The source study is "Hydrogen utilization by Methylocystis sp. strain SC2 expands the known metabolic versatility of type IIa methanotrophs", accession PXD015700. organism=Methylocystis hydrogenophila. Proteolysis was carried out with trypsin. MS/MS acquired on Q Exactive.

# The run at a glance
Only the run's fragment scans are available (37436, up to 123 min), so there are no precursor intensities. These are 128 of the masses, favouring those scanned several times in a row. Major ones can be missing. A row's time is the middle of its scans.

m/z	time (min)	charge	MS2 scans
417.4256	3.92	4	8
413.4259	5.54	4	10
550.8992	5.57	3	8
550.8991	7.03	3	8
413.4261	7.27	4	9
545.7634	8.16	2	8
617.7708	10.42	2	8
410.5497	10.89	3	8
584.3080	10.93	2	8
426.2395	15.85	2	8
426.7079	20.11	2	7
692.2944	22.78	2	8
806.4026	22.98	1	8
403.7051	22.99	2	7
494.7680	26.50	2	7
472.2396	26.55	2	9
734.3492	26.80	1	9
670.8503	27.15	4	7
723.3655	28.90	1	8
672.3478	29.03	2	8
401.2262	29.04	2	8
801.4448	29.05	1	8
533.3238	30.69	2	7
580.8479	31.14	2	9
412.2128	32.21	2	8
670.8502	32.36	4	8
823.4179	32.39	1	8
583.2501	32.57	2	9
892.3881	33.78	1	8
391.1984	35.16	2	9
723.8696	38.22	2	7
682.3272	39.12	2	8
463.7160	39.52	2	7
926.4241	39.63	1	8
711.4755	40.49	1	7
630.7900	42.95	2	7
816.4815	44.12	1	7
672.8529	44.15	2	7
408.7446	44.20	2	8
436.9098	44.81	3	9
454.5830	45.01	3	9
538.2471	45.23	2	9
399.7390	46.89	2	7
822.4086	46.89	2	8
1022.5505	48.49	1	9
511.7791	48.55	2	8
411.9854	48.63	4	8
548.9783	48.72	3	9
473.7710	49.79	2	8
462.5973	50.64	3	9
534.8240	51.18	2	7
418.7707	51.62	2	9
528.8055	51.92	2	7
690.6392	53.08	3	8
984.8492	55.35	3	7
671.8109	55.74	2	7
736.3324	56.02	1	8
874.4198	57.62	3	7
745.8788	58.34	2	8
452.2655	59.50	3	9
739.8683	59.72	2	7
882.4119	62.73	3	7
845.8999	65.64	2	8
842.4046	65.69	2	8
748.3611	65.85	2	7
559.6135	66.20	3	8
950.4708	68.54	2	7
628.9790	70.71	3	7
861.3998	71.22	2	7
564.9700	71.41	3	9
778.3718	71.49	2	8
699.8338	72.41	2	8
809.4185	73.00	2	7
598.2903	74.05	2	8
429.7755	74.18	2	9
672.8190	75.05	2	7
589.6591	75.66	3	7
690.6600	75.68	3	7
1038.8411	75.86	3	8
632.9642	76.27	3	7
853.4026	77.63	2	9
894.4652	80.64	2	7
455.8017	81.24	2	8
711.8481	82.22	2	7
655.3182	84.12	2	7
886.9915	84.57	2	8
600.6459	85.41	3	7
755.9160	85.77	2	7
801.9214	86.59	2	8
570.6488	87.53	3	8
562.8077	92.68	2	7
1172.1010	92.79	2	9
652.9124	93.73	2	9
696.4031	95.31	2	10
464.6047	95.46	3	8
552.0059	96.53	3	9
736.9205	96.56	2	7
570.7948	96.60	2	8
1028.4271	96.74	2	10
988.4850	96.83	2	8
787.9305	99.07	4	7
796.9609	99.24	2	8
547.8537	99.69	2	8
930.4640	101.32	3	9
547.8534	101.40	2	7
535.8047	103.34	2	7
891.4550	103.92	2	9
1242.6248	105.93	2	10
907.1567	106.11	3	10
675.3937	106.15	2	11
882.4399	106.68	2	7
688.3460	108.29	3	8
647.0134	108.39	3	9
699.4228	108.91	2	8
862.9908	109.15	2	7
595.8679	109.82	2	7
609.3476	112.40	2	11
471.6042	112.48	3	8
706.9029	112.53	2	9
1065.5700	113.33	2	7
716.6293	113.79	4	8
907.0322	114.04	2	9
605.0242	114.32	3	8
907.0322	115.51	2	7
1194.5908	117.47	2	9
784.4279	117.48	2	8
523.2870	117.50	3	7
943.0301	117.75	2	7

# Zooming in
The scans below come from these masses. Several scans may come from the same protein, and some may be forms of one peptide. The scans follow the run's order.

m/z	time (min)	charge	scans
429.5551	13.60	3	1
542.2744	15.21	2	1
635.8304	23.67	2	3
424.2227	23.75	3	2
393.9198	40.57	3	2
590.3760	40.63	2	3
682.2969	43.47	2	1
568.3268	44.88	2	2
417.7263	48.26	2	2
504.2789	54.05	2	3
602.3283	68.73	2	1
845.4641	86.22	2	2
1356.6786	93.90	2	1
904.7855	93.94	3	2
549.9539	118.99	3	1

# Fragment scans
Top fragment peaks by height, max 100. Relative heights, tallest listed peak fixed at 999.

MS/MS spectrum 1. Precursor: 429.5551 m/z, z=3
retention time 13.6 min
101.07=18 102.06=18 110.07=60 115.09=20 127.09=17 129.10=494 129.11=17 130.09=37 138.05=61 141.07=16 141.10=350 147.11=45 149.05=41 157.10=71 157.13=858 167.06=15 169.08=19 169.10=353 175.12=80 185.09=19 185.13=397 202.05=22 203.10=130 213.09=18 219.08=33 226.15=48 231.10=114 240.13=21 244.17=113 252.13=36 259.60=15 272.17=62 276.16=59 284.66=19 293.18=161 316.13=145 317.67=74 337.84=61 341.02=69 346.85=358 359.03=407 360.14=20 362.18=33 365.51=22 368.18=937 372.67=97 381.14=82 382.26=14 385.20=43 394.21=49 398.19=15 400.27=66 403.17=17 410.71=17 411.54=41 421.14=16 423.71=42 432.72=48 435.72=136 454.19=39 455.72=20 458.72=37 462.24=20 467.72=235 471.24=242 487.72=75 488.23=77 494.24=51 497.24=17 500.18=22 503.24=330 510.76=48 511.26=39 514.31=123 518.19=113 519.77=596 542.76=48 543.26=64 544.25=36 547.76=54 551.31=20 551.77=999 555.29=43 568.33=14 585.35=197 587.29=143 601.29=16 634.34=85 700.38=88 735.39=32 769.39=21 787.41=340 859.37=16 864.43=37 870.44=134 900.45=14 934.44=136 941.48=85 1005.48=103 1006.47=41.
Sequence: LAPAM[Oxidation]SDANRPK, 99%
From: Putative NADH dehydrogenase/NAD(P)H nitroreductase F7D13_00370 (F7D13_00370, A0ABX6EDK3, Methylocystis rosea)
Fragment assignments:
129.10 y1-H2O
129.11 imm. R
130.09 y1-NH3
141.10 int. AP-CO
147.11 y1
157.13 a2
169.10 int. AP
185.13 b2
219.08 int. AM[Oxidation]
226.15 y2-H2O
240.13 int. APA
244.17 y2
284.66 y5-NH3++
293.18 y5++
316.13 int. PAM[Oxidation]
368.18 y10+++
382.26 y3-H2O
385.20 y7-H2O++
394.21 y7++
400.27 y3
403.17 int. PAM[Oxidation]S
421.14 int. AM[Oxidation]SD
435.72 y8-CH4SO++
458.72 y8-H2O++
467.72 y8++
471.24 y9-CH4SO++
494.24 y9-H2O++
503.24 y9++
514.31 y4
518.19 int. PAM[Oxidation]SD
519.77 y10-CH4SO++
542.76 y10-H2O++
543.26 y10-NH3++
551.77 y10++
585.35 y5
587.29 b6
700.38 y6
769.39 y7-H2O
787.41 y7
870.44 y8-CH4SO
934.44 y8
941.48 y9-CH4SO
1005.48 y9

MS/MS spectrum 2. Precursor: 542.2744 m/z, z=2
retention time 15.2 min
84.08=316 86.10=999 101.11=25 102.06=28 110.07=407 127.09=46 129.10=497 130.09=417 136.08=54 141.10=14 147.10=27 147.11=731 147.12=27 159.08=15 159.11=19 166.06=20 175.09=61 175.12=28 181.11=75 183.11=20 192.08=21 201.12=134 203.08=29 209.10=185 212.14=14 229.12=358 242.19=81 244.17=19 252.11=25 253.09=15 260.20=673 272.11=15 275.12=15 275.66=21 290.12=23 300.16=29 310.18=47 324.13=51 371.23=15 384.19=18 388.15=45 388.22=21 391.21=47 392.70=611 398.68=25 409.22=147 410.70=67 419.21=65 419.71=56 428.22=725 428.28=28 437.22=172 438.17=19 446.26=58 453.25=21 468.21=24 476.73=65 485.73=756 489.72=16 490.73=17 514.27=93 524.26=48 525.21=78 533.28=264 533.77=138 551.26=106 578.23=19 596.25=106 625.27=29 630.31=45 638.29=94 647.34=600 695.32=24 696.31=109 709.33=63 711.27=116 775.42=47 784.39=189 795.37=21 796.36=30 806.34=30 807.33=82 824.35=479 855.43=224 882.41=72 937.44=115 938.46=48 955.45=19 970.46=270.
Sequence: IDAHNSGELK, 90%; alternatively LDAHNSGELK, 5%
From: Anti-sigma factor antagonist (EHO51_01615, A0A3G8M332, Methylocystis rosea)
Fragment assignments (first sequence):
84.08 imm. K-NH3
86.10 imm. L/I
101.11 imm. K
102.06 imm. E
110.07 imm. H
129.10 y1-H2O
130.09 y1-NH3
147.11 y1
181.11 int. AH-CO
201.12 a2
209.10 int. AH
229.12 b2
242.19 y2-H2O
252.11 int. HN
260.20 y2
300.16 b3
324.13 int. DAH
371.23 y3-H2O
384.19 y7-NH3++
388.15 int. NSGE
392.70 y7++
409.22 a4
419.21 y8-H2O++
419.71 y8-NH3++
428.22 y8++
437.22 b4
438.17 int. DAHN
446.26 y4
476.73 y9-H2O++
485.73 y9++
533.77 precursor-NH3++
551.26 b5
630.31 y6-NH3
638.29 b6
647.34 y6
695.32 b7
784.39 y7
796.36 a8
806.34 b8-H2O
807.33 b8-NH3
824.35 b8
855.43 y8
937.44 b9
970.46 y9

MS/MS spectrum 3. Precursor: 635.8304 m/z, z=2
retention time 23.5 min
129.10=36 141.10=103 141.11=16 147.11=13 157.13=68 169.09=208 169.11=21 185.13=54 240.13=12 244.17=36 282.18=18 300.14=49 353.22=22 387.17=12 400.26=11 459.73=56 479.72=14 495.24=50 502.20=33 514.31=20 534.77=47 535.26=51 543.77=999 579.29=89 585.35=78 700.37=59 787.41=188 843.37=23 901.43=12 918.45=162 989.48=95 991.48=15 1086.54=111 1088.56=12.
Against scan 1, the neutral mass is about 16.00 Da lighter. The peaks in common include that scan's y2, y3, y4, y5, y6 and y7. Moved by the same mass, divided by the ion's charge: that scan's y8 to 918.45, y8++ to 459.73, y9 to 989.48, y9++ to 495.24, y10++ to 543.77.
Sequence: LAPAMSDANRPK, 99%
From: Putative NADH dehydrogenase/NAD(P)H nitroreductase F7D13_00370 (F7D13_00370, A0ABX6EDK3, Methylocystis rosea)
Fragment assignments:
240.13 int. APA
244.17 y2
282.18 b3
300.14 int. PAM
353.22 b4
387.17 int. PAMS
400.26 y3
459.73 y8++
495.24 y9++
502.20 int. PAMSD
514.31 y4
534.77 y10-H2O++
535.26 y10-NH3++
543.77 y10++
579.29 y11++
585.35 y5
700.37 y6
787.41 y7
918.45 y8
989.48 y9
1086.54 y10

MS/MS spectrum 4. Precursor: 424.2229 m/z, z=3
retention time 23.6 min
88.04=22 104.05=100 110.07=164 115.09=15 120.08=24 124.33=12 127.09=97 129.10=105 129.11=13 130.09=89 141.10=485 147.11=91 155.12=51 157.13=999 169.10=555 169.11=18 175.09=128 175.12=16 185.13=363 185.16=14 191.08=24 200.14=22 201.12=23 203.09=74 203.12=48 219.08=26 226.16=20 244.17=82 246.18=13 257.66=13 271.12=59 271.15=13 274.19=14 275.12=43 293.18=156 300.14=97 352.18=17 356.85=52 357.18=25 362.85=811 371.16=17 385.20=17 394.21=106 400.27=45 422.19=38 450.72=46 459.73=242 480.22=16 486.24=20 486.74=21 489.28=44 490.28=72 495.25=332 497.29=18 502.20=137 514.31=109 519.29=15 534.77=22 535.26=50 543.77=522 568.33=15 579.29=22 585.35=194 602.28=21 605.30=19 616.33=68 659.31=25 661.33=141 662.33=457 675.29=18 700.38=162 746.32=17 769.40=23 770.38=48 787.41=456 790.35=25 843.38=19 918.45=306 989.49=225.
The same neutral mass as scan 3, in a different charge state and at about the same time. Recurring here: that scan's y6, y7, y8, y8++, y9, y9++, y10++ and y11++.
Sequence: LAPAMSDANRPK, 99%
From: Putative NADH dehydrogenase/NAD(P)H nitroreductase F7D13_00370 (F7D13_00370, A0ABX6EDK3, Methylocystis rosea)
Fragment assignments:
88.04 imm. D
104.05 imm. M
129.10 y1-H2O
130.09 y1-NH3
141.10 int. AP-CO
147.11 y1
157.13 a2
169.10 int. AP
175.09 int. AM-CO
185.13 b2
191.08 int. MS-CO
203.09 int. AM
219.08 int. MS
226.16 y2-H2O
244.17 y2
257.66 y4++
293.18 y5++
300.14 int. PAM
362.85 y10+++
385.20 y7-H2O++
394.21 y7++
400.27 y3
450.72 y8-H2O++
459.73 y8++
486.24 y9-H2O++
486.74 y9-NH3++
495.25 y9++
497.29 y4-NH3
502.20 int. PAMSD
514.31 y4
534.77 y10-H2O++
535.26 y10-NH3++
543.77 y10++
579.29 y11++
585.35 y5
700.38 y6
769.40 y7-H2O
770.38 y7-NH3
787.41 y7
918.45 y8
989.49 y9

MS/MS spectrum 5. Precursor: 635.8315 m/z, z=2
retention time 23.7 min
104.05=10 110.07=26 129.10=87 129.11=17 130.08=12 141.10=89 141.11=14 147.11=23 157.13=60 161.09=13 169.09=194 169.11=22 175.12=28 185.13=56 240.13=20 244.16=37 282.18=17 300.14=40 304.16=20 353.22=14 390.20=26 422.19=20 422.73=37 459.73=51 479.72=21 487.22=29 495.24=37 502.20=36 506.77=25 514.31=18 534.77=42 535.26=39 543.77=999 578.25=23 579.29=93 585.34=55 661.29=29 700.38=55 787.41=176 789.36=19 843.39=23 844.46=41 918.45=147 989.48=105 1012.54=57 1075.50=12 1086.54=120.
Same neutral mass as scan 4, at another charge and at about the same time. Recurring here: that scan's y6, y7, y8, y8++, y9, y9++, y10++ and y11++.
Sequence: LAPAMSDANRPK, 99%
From: Putative NADH dehydrogenase/NAD(P)H nitroreductase F7D13_00370 (F7D13_00370, A0ABX6EDK3, Methylocystis rosea)
Fragment assignments:
104.05 imm. M
130.08 y1-NH3
185.13 b2
244.16 y2
282.18 b3
300.14 int. PAM
353.22 b4
459.73 y8++
495.24 y9++
502.20 int. PAMSD
514.31 y4
534.77 y10-H2O++
535.26 y10-NH3++
543.77 y10++
579.29 y11++
585.34 y5
700.38 y6
787.41 y7
918.45 y8
989.48 y9
1086.54 y10

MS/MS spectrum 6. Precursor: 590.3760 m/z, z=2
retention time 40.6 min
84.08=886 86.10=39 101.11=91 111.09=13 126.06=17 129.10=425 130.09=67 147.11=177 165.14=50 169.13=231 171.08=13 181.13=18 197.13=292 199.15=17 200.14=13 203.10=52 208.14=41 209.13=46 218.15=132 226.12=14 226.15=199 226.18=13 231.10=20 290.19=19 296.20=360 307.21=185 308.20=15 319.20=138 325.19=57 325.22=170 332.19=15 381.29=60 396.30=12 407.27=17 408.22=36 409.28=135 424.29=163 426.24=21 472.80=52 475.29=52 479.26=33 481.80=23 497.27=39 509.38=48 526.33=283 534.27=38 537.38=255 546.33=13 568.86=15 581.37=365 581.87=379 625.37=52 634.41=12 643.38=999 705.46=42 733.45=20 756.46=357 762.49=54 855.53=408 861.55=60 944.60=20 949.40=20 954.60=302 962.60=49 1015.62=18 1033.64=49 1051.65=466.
Sequence: KPVVIPAGVTAK, 99%
From: Large ribosomal subunit protein uL6 (rplF, A0ABX6EKT1, Methylocystis rosea)
Fragment assignments:
84.08 imm. K-NH3
86.10 imm. L/I
101.11 a1
129.10 y1-H2O
130.09 y1-NH3
147.11 y1
169.13 int. PV-CO
197.13 int. PV
199.15 int. VV
200.14 y2-H2O
208.14 b2-H2O
209.13 b2-NH3
218.15 y2
226.12 int. PAG
226.15 b2
296.20 int. PVV
307.21 b3-H2O
308.20 b3-NH3
319.20 y3
325.19 int. PAGV
325.22 b3
396.30 a4
407.27 b4-NH3
409.28 int. PVVI
424.29 b4
426.24 int. PAGVT
472.80 b10-H2O++
475.29 y5
481.80 b10++
497.27 int. PAGVTA
509.38 a5
526.33 y11++
537.38 b5
546.33 y6
581.37 precursor-H2O++
581.87 precursor-NH3++
625.37 y7-H2O
643.38 y7
705.46 b7
756.46 y8
762.49 b8
855.53 y9
861.55 b9
954.60 y10
962.60 b10
1015.62 b11-H2O
1033.64 b11
1051.65 y11

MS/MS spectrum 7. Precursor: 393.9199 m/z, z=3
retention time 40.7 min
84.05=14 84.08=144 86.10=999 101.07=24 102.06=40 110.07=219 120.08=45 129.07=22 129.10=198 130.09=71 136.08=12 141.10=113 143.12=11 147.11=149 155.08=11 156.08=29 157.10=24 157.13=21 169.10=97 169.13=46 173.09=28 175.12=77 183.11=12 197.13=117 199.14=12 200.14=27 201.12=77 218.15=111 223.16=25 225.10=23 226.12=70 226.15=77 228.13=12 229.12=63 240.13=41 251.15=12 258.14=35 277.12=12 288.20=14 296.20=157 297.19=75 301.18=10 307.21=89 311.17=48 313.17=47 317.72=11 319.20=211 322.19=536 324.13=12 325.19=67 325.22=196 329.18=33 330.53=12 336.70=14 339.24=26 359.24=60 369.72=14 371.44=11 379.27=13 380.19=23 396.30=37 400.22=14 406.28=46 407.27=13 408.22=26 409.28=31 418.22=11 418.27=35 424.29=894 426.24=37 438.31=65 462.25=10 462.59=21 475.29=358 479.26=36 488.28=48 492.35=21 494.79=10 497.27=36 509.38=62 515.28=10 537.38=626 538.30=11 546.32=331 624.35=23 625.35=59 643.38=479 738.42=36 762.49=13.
The same neutral mass as scan 6, at another charge and at about the same time. Recurring here: that scan's b5, b8, y1, y2, y3, y5, y6 and y7.
Sequence: KPVVIPAGVTAK, 99%
From: Large ribosomal subunit protein uL6 (rplF, A0ABX6EKT1, Methylocystis rosea)
Fragment assignments:
84.08 imm. K-NH3
86.10 imm. L/I
101.07 int. AG-CO
129.07 int. AG
129.10 y1-H2O
130.09 y1-NH3
141.10 int. PA-CO
147.11 y1
155.08 int. TA-H2O
157.10 int. GV
169.10 int. PA
169.13 int. PV-CO
173.09 int. TA
197.13 int. PV
199.14 int. VV
200.14 y2-H2O
201.12 y2-NH3
218.15 y2
226.12 int. PAG
226.15 b2
228.13 int. AGV
240.13 int. GVT-H2O
258.14 int. GVT
296.20 int. PVV
301.18 y3-H2O
307.21 b3-H2O
317.72 b6++
319.20 y3
322.19 y7++
325.19 int. PAGV
325.22 b3
329.18 int. AGVT
396.30 a4
406.28 b4-H2O
407.27 b4-NH3
409.28 int. PVVI
418.27 y4
424.29 b4
426.24 int. PAGVT
475.29 y5
497.27 int. PAGVTA
509.38 a5
537.38 b5
546.32 y6
643.38 y7
762.49 b8

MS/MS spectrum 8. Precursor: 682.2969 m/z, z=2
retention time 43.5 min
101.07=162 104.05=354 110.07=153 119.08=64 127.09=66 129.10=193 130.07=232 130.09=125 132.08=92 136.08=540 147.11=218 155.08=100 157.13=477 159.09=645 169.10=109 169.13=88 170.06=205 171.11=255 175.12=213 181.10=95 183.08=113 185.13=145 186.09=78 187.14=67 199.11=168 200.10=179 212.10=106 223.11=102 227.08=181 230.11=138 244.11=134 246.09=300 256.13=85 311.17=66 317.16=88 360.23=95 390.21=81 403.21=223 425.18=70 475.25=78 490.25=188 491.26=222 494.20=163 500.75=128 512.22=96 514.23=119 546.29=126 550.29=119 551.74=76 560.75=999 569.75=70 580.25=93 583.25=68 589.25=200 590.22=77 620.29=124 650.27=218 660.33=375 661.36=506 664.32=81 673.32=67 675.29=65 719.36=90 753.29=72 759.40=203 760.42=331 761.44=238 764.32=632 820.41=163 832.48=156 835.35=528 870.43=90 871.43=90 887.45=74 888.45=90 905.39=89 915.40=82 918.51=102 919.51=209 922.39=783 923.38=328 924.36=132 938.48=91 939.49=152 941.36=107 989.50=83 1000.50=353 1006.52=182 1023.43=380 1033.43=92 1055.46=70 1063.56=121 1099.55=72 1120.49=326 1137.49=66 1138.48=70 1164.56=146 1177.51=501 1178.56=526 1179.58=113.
Sequence: WGPTSANC[Carbamidomethyl]SPMR, 99%
From: Putative NADH dehydrogenase/NAD(P)H nitroreductase F7D13_00370 (F7D13_00370, A0ABX6EDK3, Methylocystis rosea)
Fragment assignments:
104.05 imm. M
159.09 imm. W
175.12 y1
244.11 b2
256.13 int. GPT
403.21 y3
490.25 y4
512.22 y9++
551.74 y10-H2O++
560.75 y10++
580.25 y11-H2O++
589.25 y11++
650.27 y5
764.32 y6
835.35 y7
922.39 y8
1023.43 y9
1120.49 y10
1177.51 y11

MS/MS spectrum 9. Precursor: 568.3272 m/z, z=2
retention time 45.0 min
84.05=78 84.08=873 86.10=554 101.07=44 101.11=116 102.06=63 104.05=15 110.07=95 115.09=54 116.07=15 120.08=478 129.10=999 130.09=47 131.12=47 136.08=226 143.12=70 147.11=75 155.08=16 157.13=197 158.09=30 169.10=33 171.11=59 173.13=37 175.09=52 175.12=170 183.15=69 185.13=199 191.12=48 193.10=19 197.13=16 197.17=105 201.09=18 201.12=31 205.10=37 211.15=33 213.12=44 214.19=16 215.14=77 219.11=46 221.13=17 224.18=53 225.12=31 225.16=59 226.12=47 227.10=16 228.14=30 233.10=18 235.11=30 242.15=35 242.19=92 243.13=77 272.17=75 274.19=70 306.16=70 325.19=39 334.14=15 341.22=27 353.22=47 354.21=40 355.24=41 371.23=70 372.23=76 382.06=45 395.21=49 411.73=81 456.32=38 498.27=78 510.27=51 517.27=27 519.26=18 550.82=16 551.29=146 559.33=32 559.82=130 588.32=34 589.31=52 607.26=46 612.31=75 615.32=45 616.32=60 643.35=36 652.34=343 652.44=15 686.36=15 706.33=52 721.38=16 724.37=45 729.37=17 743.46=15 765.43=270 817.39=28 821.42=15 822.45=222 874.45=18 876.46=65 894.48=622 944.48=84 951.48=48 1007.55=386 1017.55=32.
Sequence: KLEITGVGYR, 99%
From: Large ribosomal subunit protein uL6 (rplF, A0ABX6EKT1, Methylocystis rosea)
Fragment assignments:
84.05 imm. E-H2O
84.08 imm. K-NH3
86.10 imm. L/I
101.11 a1
102.06 imm. E
136.08 imm. Y
158.09 y1-NH3
175.12 y1
214.19 a2
224.18 b2-H2O
225.16 b2-NH3
242.19 b2
353.22 b3-H2O
354.21 b3-NH3
371.23 b3
395.21 y3
551.29 y5
559.33 precursor-H2O++
559.82 precursor-NH3++
652.34 y6
765.43 y7
876.46 y8-H2O
1007.55 y9

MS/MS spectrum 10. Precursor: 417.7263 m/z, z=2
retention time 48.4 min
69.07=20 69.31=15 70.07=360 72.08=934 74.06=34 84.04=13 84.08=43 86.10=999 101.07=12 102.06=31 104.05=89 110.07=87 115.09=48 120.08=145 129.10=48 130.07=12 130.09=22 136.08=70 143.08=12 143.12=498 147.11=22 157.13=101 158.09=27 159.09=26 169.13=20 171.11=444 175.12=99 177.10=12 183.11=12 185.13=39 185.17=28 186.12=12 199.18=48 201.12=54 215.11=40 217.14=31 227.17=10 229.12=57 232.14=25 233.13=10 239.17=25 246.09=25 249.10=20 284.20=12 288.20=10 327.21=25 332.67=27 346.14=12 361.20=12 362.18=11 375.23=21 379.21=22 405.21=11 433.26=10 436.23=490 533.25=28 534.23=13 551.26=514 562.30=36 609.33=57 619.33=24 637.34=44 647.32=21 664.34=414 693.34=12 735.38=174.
Sequence: no peptide assigned

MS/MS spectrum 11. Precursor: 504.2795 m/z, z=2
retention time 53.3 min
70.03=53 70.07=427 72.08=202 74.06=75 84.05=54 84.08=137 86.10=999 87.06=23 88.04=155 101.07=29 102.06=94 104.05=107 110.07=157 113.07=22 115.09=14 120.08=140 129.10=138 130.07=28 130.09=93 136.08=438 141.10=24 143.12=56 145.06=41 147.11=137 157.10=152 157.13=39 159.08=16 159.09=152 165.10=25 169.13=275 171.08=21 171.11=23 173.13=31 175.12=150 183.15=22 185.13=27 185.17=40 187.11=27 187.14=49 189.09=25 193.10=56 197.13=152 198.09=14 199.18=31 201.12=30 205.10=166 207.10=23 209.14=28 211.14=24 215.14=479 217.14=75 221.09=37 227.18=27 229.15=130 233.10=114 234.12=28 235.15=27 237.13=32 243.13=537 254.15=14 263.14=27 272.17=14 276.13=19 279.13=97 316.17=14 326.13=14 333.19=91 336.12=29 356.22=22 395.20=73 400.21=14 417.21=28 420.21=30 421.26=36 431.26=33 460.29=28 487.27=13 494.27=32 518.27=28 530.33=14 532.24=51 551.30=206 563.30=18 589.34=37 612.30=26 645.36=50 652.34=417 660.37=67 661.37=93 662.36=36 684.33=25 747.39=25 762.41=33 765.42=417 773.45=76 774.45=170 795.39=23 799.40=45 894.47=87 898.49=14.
Against scan 9, the neutral mass is about 128.10 Da lighter. The peaks in common include that scan's y1, y3, y5, y6 and y7. Shifted by that mass: scan 9's b3 to 243.13 (b2 here).
Sequence: LEITGVGYR, 99%
From: Large ribosomal subunit protein uL6 (rplF, A0ABX6EKT1, Methylocystis rosea)
Fragment assignments:
72.08 imm. V
74.06 imm. T
84.05 imm. E-H2O
86.10 imm. L/I
102.06 imm. E
129.10 int. GV-CO
136.08 imm. Y
157.10 int. GV
159.08 int. TG
175.12 y1
193.10 int. GY-CO
215.14 a2
221.09 int. GY
243.13 b2
356.22 b3
395.20 y3
494.27 y4
551.30 y5
652.34 y6
765.42 y7
894.47 y8

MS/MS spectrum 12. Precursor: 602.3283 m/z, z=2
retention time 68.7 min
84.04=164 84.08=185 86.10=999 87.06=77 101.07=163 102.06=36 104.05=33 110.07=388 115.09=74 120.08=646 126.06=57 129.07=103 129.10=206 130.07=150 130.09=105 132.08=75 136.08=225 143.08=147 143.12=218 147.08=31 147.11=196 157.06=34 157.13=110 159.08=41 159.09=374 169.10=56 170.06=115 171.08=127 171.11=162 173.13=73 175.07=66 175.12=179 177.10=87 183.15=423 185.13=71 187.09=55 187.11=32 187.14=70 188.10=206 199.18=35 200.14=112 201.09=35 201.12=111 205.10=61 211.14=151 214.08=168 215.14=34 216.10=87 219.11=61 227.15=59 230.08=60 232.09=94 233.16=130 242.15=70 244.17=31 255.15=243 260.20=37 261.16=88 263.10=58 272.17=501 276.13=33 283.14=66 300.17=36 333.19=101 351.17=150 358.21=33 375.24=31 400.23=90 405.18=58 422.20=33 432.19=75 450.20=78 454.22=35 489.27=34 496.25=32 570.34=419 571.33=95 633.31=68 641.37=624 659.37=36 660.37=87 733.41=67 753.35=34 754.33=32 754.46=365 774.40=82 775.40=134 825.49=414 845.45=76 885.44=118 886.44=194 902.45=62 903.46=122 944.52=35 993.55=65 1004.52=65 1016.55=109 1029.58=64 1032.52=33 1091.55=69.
Sequence: SSGFALAGLQPR, 99%
From: Anti-sigma factor antagonist (EHO51_01615, A0A3G8M332, Methylocystis rosea)
Fragment assignments:
84.04 imm. Q-NH3
86.10 imm. L/I
101.07 imm. Q
120.08 imm. F
147.08 a2
157.06 b2-H2O
175.07 b2
175.12 y1
214.08 b3-H2O
232.09 b3
242.15 int. LAG
255.15 y2-NH3
272.17 y2
276.13 int. GFA
400.23 y3
422.20 a5
432.19 b5-H2O
450.20 b5
570.34 y5
641.37 y6
754.46 y7
825.49 y8
1029.58 y10

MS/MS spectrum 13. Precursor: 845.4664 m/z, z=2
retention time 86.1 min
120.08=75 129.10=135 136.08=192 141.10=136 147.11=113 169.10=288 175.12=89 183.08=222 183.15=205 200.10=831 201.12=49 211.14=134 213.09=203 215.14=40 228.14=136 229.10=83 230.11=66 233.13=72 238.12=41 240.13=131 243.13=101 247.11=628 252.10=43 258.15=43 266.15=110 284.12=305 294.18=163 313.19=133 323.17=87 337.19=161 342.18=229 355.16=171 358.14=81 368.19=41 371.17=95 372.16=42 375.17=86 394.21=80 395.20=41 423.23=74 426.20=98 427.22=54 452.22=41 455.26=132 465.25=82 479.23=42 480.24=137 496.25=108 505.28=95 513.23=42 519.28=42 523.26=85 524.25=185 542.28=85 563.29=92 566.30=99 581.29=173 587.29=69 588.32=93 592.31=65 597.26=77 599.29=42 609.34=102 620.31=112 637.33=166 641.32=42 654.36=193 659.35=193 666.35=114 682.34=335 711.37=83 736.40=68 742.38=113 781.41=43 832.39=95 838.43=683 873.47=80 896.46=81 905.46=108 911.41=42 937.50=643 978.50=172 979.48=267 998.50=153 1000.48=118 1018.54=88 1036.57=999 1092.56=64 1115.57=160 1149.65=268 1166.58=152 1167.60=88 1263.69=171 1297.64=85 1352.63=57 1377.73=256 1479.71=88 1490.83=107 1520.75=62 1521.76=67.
Sequence: AQINNIVVGVTTGFEK, 90%
From: Large ribosomal subunit protein uL6 (rplF, A0ABX6EKT1, Methylocystis rosea)
Fragment assignments:
120.08 imm. F
129.10 y1-H2O
147.11 y1
183.08 b2-NH3
200.10 b2
201.12 int. VT
228.14 int. IN
258.15 y2-H2O
313.19 b3
342.18 int. INN
423.23 y3
427.22 b4
455.26 int. INNI
480.24 y4
523.26 b5-H2O
524.25 b5-NH3
563.29 y5-H2O
581.29 y5
637.33 b6-NH3
654.36 b6
682.34 y6
736.40 b7-NH3
781.41 y7
838.43 y8
937.50 y9
1018.54 y10-H2O
1036.57 y10
1149.65 y11
1263.69 y12
1377.73 y13
1490.83 y14

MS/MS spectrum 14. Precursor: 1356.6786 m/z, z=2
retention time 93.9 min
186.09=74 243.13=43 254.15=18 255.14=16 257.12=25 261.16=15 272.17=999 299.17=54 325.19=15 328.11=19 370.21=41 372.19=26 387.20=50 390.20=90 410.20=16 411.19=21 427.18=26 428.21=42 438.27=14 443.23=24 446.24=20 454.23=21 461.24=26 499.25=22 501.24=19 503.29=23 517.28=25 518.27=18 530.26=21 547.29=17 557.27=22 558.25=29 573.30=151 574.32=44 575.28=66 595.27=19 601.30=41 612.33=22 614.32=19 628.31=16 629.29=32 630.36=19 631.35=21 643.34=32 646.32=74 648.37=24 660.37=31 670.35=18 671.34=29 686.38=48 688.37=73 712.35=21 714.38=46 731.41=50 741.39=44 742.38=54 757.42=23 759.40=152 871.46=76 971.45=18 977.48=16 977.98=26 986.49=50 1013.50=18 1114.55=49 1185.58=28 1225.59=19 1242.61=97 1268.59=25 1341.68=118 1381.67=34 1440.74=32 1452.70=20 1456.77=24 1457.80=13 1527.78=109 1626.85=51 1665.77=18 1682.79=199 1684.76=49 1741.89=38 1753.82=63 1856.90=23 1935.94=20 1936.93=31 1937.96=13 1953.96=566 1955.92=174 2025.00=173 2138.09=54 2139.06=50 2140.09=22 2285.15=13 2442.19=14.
Sequence: GQLEFLAPDDVSVVQQDNAISVDPR, 99%
From: Large ribosomal subunit protein uL6 (rplF, A0ABX6EKT1, Methylocystis rosea)
Fragment assignments:
186.09 b2
243.13 int. LE
255.14 y2-NH3
257.12 int. QQ
261.16 int. FL
272.17 y2
299.17 b3
328.11 int. PDD
372.19 int. LEF-H2O
387.20 y3
390.20 int. LEF
410.20 b4-H2O
411.19 b4-NH3
427.18 int. PDDV
428.21 b4
461.24 int. EFLA
503.29 int. LEFL
547.29 a5
557.27 b5-H2O
558.25 b5-NH3
573.30 y5
575.28 b5
660.37 a6
670.35 b6-H2O
671.34 y12++
686.38 y6
688.37 b6
731.41 a7
741.39 b7-H2O
742.38 b7-NH3
757.42 y7
759.40 b7
871.46 y8
977.48 y18++
977.98 y18++ 13C
986.49 y9
1114.55 y10
1185.58 b11
1225.59 y11-NH3
1242.61 y11
1341.68 y12
1440.74 y13
1527.78 y14
1626.85 y15
1741.89 y16
1856.90 y17
1935.94 y18-H2O
1936.93 y18-NH3
1953.96 y18
1955.92 b18
2025.00 y19
2138.09 y20
2285.15 y21

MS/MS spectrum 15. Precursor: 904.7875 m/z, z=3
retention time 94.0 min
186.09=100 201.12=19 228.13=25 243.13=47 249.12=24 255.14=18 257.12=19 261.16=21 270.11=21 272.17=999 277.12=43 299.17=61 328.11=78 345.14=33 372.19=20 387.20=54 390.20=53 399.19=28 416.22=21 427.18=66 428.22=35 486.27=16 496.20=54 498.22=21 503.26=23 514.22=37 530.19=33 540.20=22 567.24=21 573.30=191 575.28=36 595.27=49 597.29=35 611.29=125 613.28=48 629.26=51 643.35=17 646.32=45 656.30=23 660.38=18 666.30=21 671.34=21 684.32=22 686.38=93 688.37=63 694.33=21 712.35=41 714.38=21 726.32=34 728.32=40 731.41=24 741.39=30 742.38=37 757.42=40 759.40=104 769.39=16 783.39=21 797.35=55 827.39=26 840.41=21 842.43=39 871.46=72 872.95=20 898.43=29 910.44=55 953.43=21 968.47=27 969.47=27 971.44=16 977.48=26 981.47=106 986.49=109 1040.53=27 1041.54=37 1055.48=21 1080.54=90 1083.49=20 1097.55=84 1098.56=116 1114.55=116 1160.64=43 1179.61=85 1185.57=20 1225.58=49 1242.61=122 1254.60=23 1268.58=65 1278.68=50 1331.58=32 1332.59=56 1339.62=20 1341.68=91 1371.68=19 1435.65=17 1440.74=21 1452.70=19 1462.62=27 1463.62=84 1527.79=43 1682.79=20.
The same neutral mass as scan 14, in a different charge state and at about the same time. The peaks in common include that scan's y9, y10, y11, y12, y12++, y13, y14 and y18++.
Sequence: GQLEFLAPDDVSVVQQDNAISVDPR, 99%
From: Large ribosomal subunit protein uL6 (rplF, A0ABX6EKT1, Methylocystis rosea)
Fragment assignments:
186.09 b2
201.12 int. IS
228.13 int. VQ
243.13 int. LE
249.12 int. EF-CO
255.14 y2-NH3
257.12 int. QQ
261.16 int. FL
272.17 y2
277.12 int. EF
299.17 b3
328.11 int. PDD
372.19 int. LEF-H2O
387.20 y3
390.20 int. LEF
399.19 int. SVDP
427.18 int. PDDV
428.22 b4
486.27 y4
514.22 int. PDDVS
573.30 y5
575.28 b5
613.28 int. PDDVSV
671.34 y12++
686.38 y6
688.37 b6
731.41 a7
741.39 b7-H2O
742.38 b7-NH3
757.42 y7
759.40 b7
871.46 y8
969.47 y9-NH3
977.48 y18++
986.49 y9
1114.55 y10
1185.57 b11
1225.58 y11-NH3
1242.61 y11
1254.60 b12-H2O
1341.68 y12
1371.68 b13
1440.74 y13
1527.79 y14

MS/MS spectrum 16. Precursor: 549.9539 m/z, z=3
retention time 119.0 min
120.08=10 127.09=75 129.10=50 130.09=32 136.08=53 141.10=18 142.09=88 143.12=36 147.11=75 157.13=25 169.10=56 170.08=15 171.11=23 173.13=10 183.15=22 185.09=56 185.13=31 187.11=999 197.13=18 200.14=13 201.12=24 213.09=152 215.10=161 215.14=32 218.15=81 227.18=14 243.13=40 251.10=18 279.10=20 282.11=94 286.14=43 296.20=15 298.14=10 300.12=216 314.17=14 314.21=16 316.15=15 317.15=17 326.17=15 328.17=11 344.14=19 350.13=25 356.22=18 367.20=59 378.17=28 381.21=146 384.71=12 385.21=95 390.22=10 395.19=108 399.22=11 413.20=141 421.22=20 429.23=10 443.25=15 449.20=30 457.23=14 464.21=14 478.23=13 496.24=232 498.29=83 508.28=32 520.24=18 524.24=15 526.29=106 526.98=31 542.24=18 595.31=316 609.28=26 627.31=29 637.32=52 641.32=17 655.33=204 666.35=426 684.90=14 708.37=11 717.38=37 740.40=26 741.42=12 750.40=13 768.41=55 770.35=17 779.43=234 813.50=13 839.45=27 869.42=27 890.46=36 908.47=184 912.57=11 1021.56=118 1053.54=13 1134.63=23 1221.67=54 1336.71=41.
Sequence: DVPDSLLELAVDYAK, 99%
From: Putative NADH dehydrogenase/NAD(P)H nitroreductase F7D13_00370 (F7D13_00370, A0ABX6EDK3, Methylocystis rosea)
Fragment assignments:
129.10 y1-H2O
130.09 y1-NH3
136.08 imm. Y
143.12 int. AV-CO
147.11 y1
157.13 int. LA-CO
171.11 int. AV
185.09 int. PD-CO
185.13 int. LA
187.11 a2
197.13 int. VP
200.14 y2-H2O
201.12 y2-NH3
213.09 int. PD
215.10 b2
215.14 int. LE-CO
218.15 y2
227.18 int. LL
243.13 int. LE
251.10 int. DY-CO
279.10 int. DY
282.11 int. PDS-H2O
286.14 int. AVD
296.20 int. SLL-H2O
298.14 int. DSL-H2O
300.12 int. PDS
314.17 int. ELA
314.21 int. SLL
316.15 int. DSL
350.13 int. DYA
356.22 int. LLE
378.17 int. VDY
381.21 y3
390.22 y7++
399.22 int. LAVD
413.20 int. PDSL
429.23 int. DSLL
443.25 int. SLLE
449.20 int. AVDY
478.23 y4-H2O
496.24 y4
526.29 int. PDSLL
595.31 y5
655.33 int. PDSLLE
666.35 y6
708.37 y13-H2O++
717.38 y13++
779.43 y7
869.42 b8
890.46 y8-H2O
908.47 y8
1021.56 y9
1053.54 b10
1134.63 y10
1221.67 y11
1336.71 y12

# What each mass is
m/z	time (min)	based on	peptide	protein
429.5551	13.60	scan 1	LAPAM[Oxidation]SDANRPK	Putative NADH dehydrogenase/NAD(P)H nitroreductase F7D13_00370 (A0ABX6EDK3)
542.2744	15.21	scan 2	IDAHNSGELK	Anti-sigma factor antagonist (A0A3G8M332)
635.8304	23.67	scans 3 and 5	LAPAMSDANRPK	Putative NADH dehydrogenase/NAD(P)H nitroreductase F7D13_00370 (A0ABX6EDK3)
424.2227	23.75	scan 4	LAPAMSDANRPK	Putative NADH dehydrogenase/NAD(P)H nitroreductase F7D13_00370 (A0ABX6EDK3)
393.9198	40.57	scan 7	KPVVIPAGVTAK	rplF
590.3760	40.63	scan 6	KPVVIPAGVTAK	rplF
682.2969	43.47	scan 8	WGPTSANC[Carbamidomethyl]SPMR	Putative NADH dehydrogenase/NAD(P)H nitroreductase F7D13_00370 (A0ABX6EDK3)
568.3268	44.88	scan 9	KLEITGVGYR	rplF
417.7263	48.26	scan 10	unlabelled	-
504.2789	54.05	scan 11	LEITGVGYR	rplF
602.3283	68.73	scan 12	SSGFALAGLQPR	Anti-sigma factor antagonist (A0A3G8M332)
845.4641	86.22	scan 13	AQINNIVVGVTTGFEK	rplF
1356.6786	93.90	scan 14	GQLEFLAPDDVSVVQQDNAISVDPR	rplF
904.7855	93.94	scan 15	GQLEFLAPDDVSVVQQDNAISVDPR	rplF
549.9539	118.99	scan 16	DVPDSLLELAVDYAK	Putative NADH dehydrogenase/NAD(P)H nitroreductase F7D13_00370 (A0ABX6EDK3)

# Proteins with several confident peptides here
- Scans 1, 3, 4, 5, 8 and 16: 3 peptides of Putative NADH dehydrogenase/NAD(P)H nitroreductase F7D13_00370 (F7D13_00370, A0ABX6EDK3, Methylocystis rosea). These scans cover residues 34-60 and 73-84 of its 203 residues.
- Scans 2 and 12: 2 peptides of Anti-sigma factor antagonist (EHO51_01615, A0A3G8M332, Methylocystis rosea). These scans cover residues 21-30 and 73-84 of its 110 residues.
- Scans 6, 7, 9, 11, 13, 14 and 15: 5 peptides of Large ribosomal subunit protein uL6 (rplF, A0ABX6EKT1, Methylocystis rosea). These scans cover residues 7-18, 31-55 and 70-95 of its 177 residues.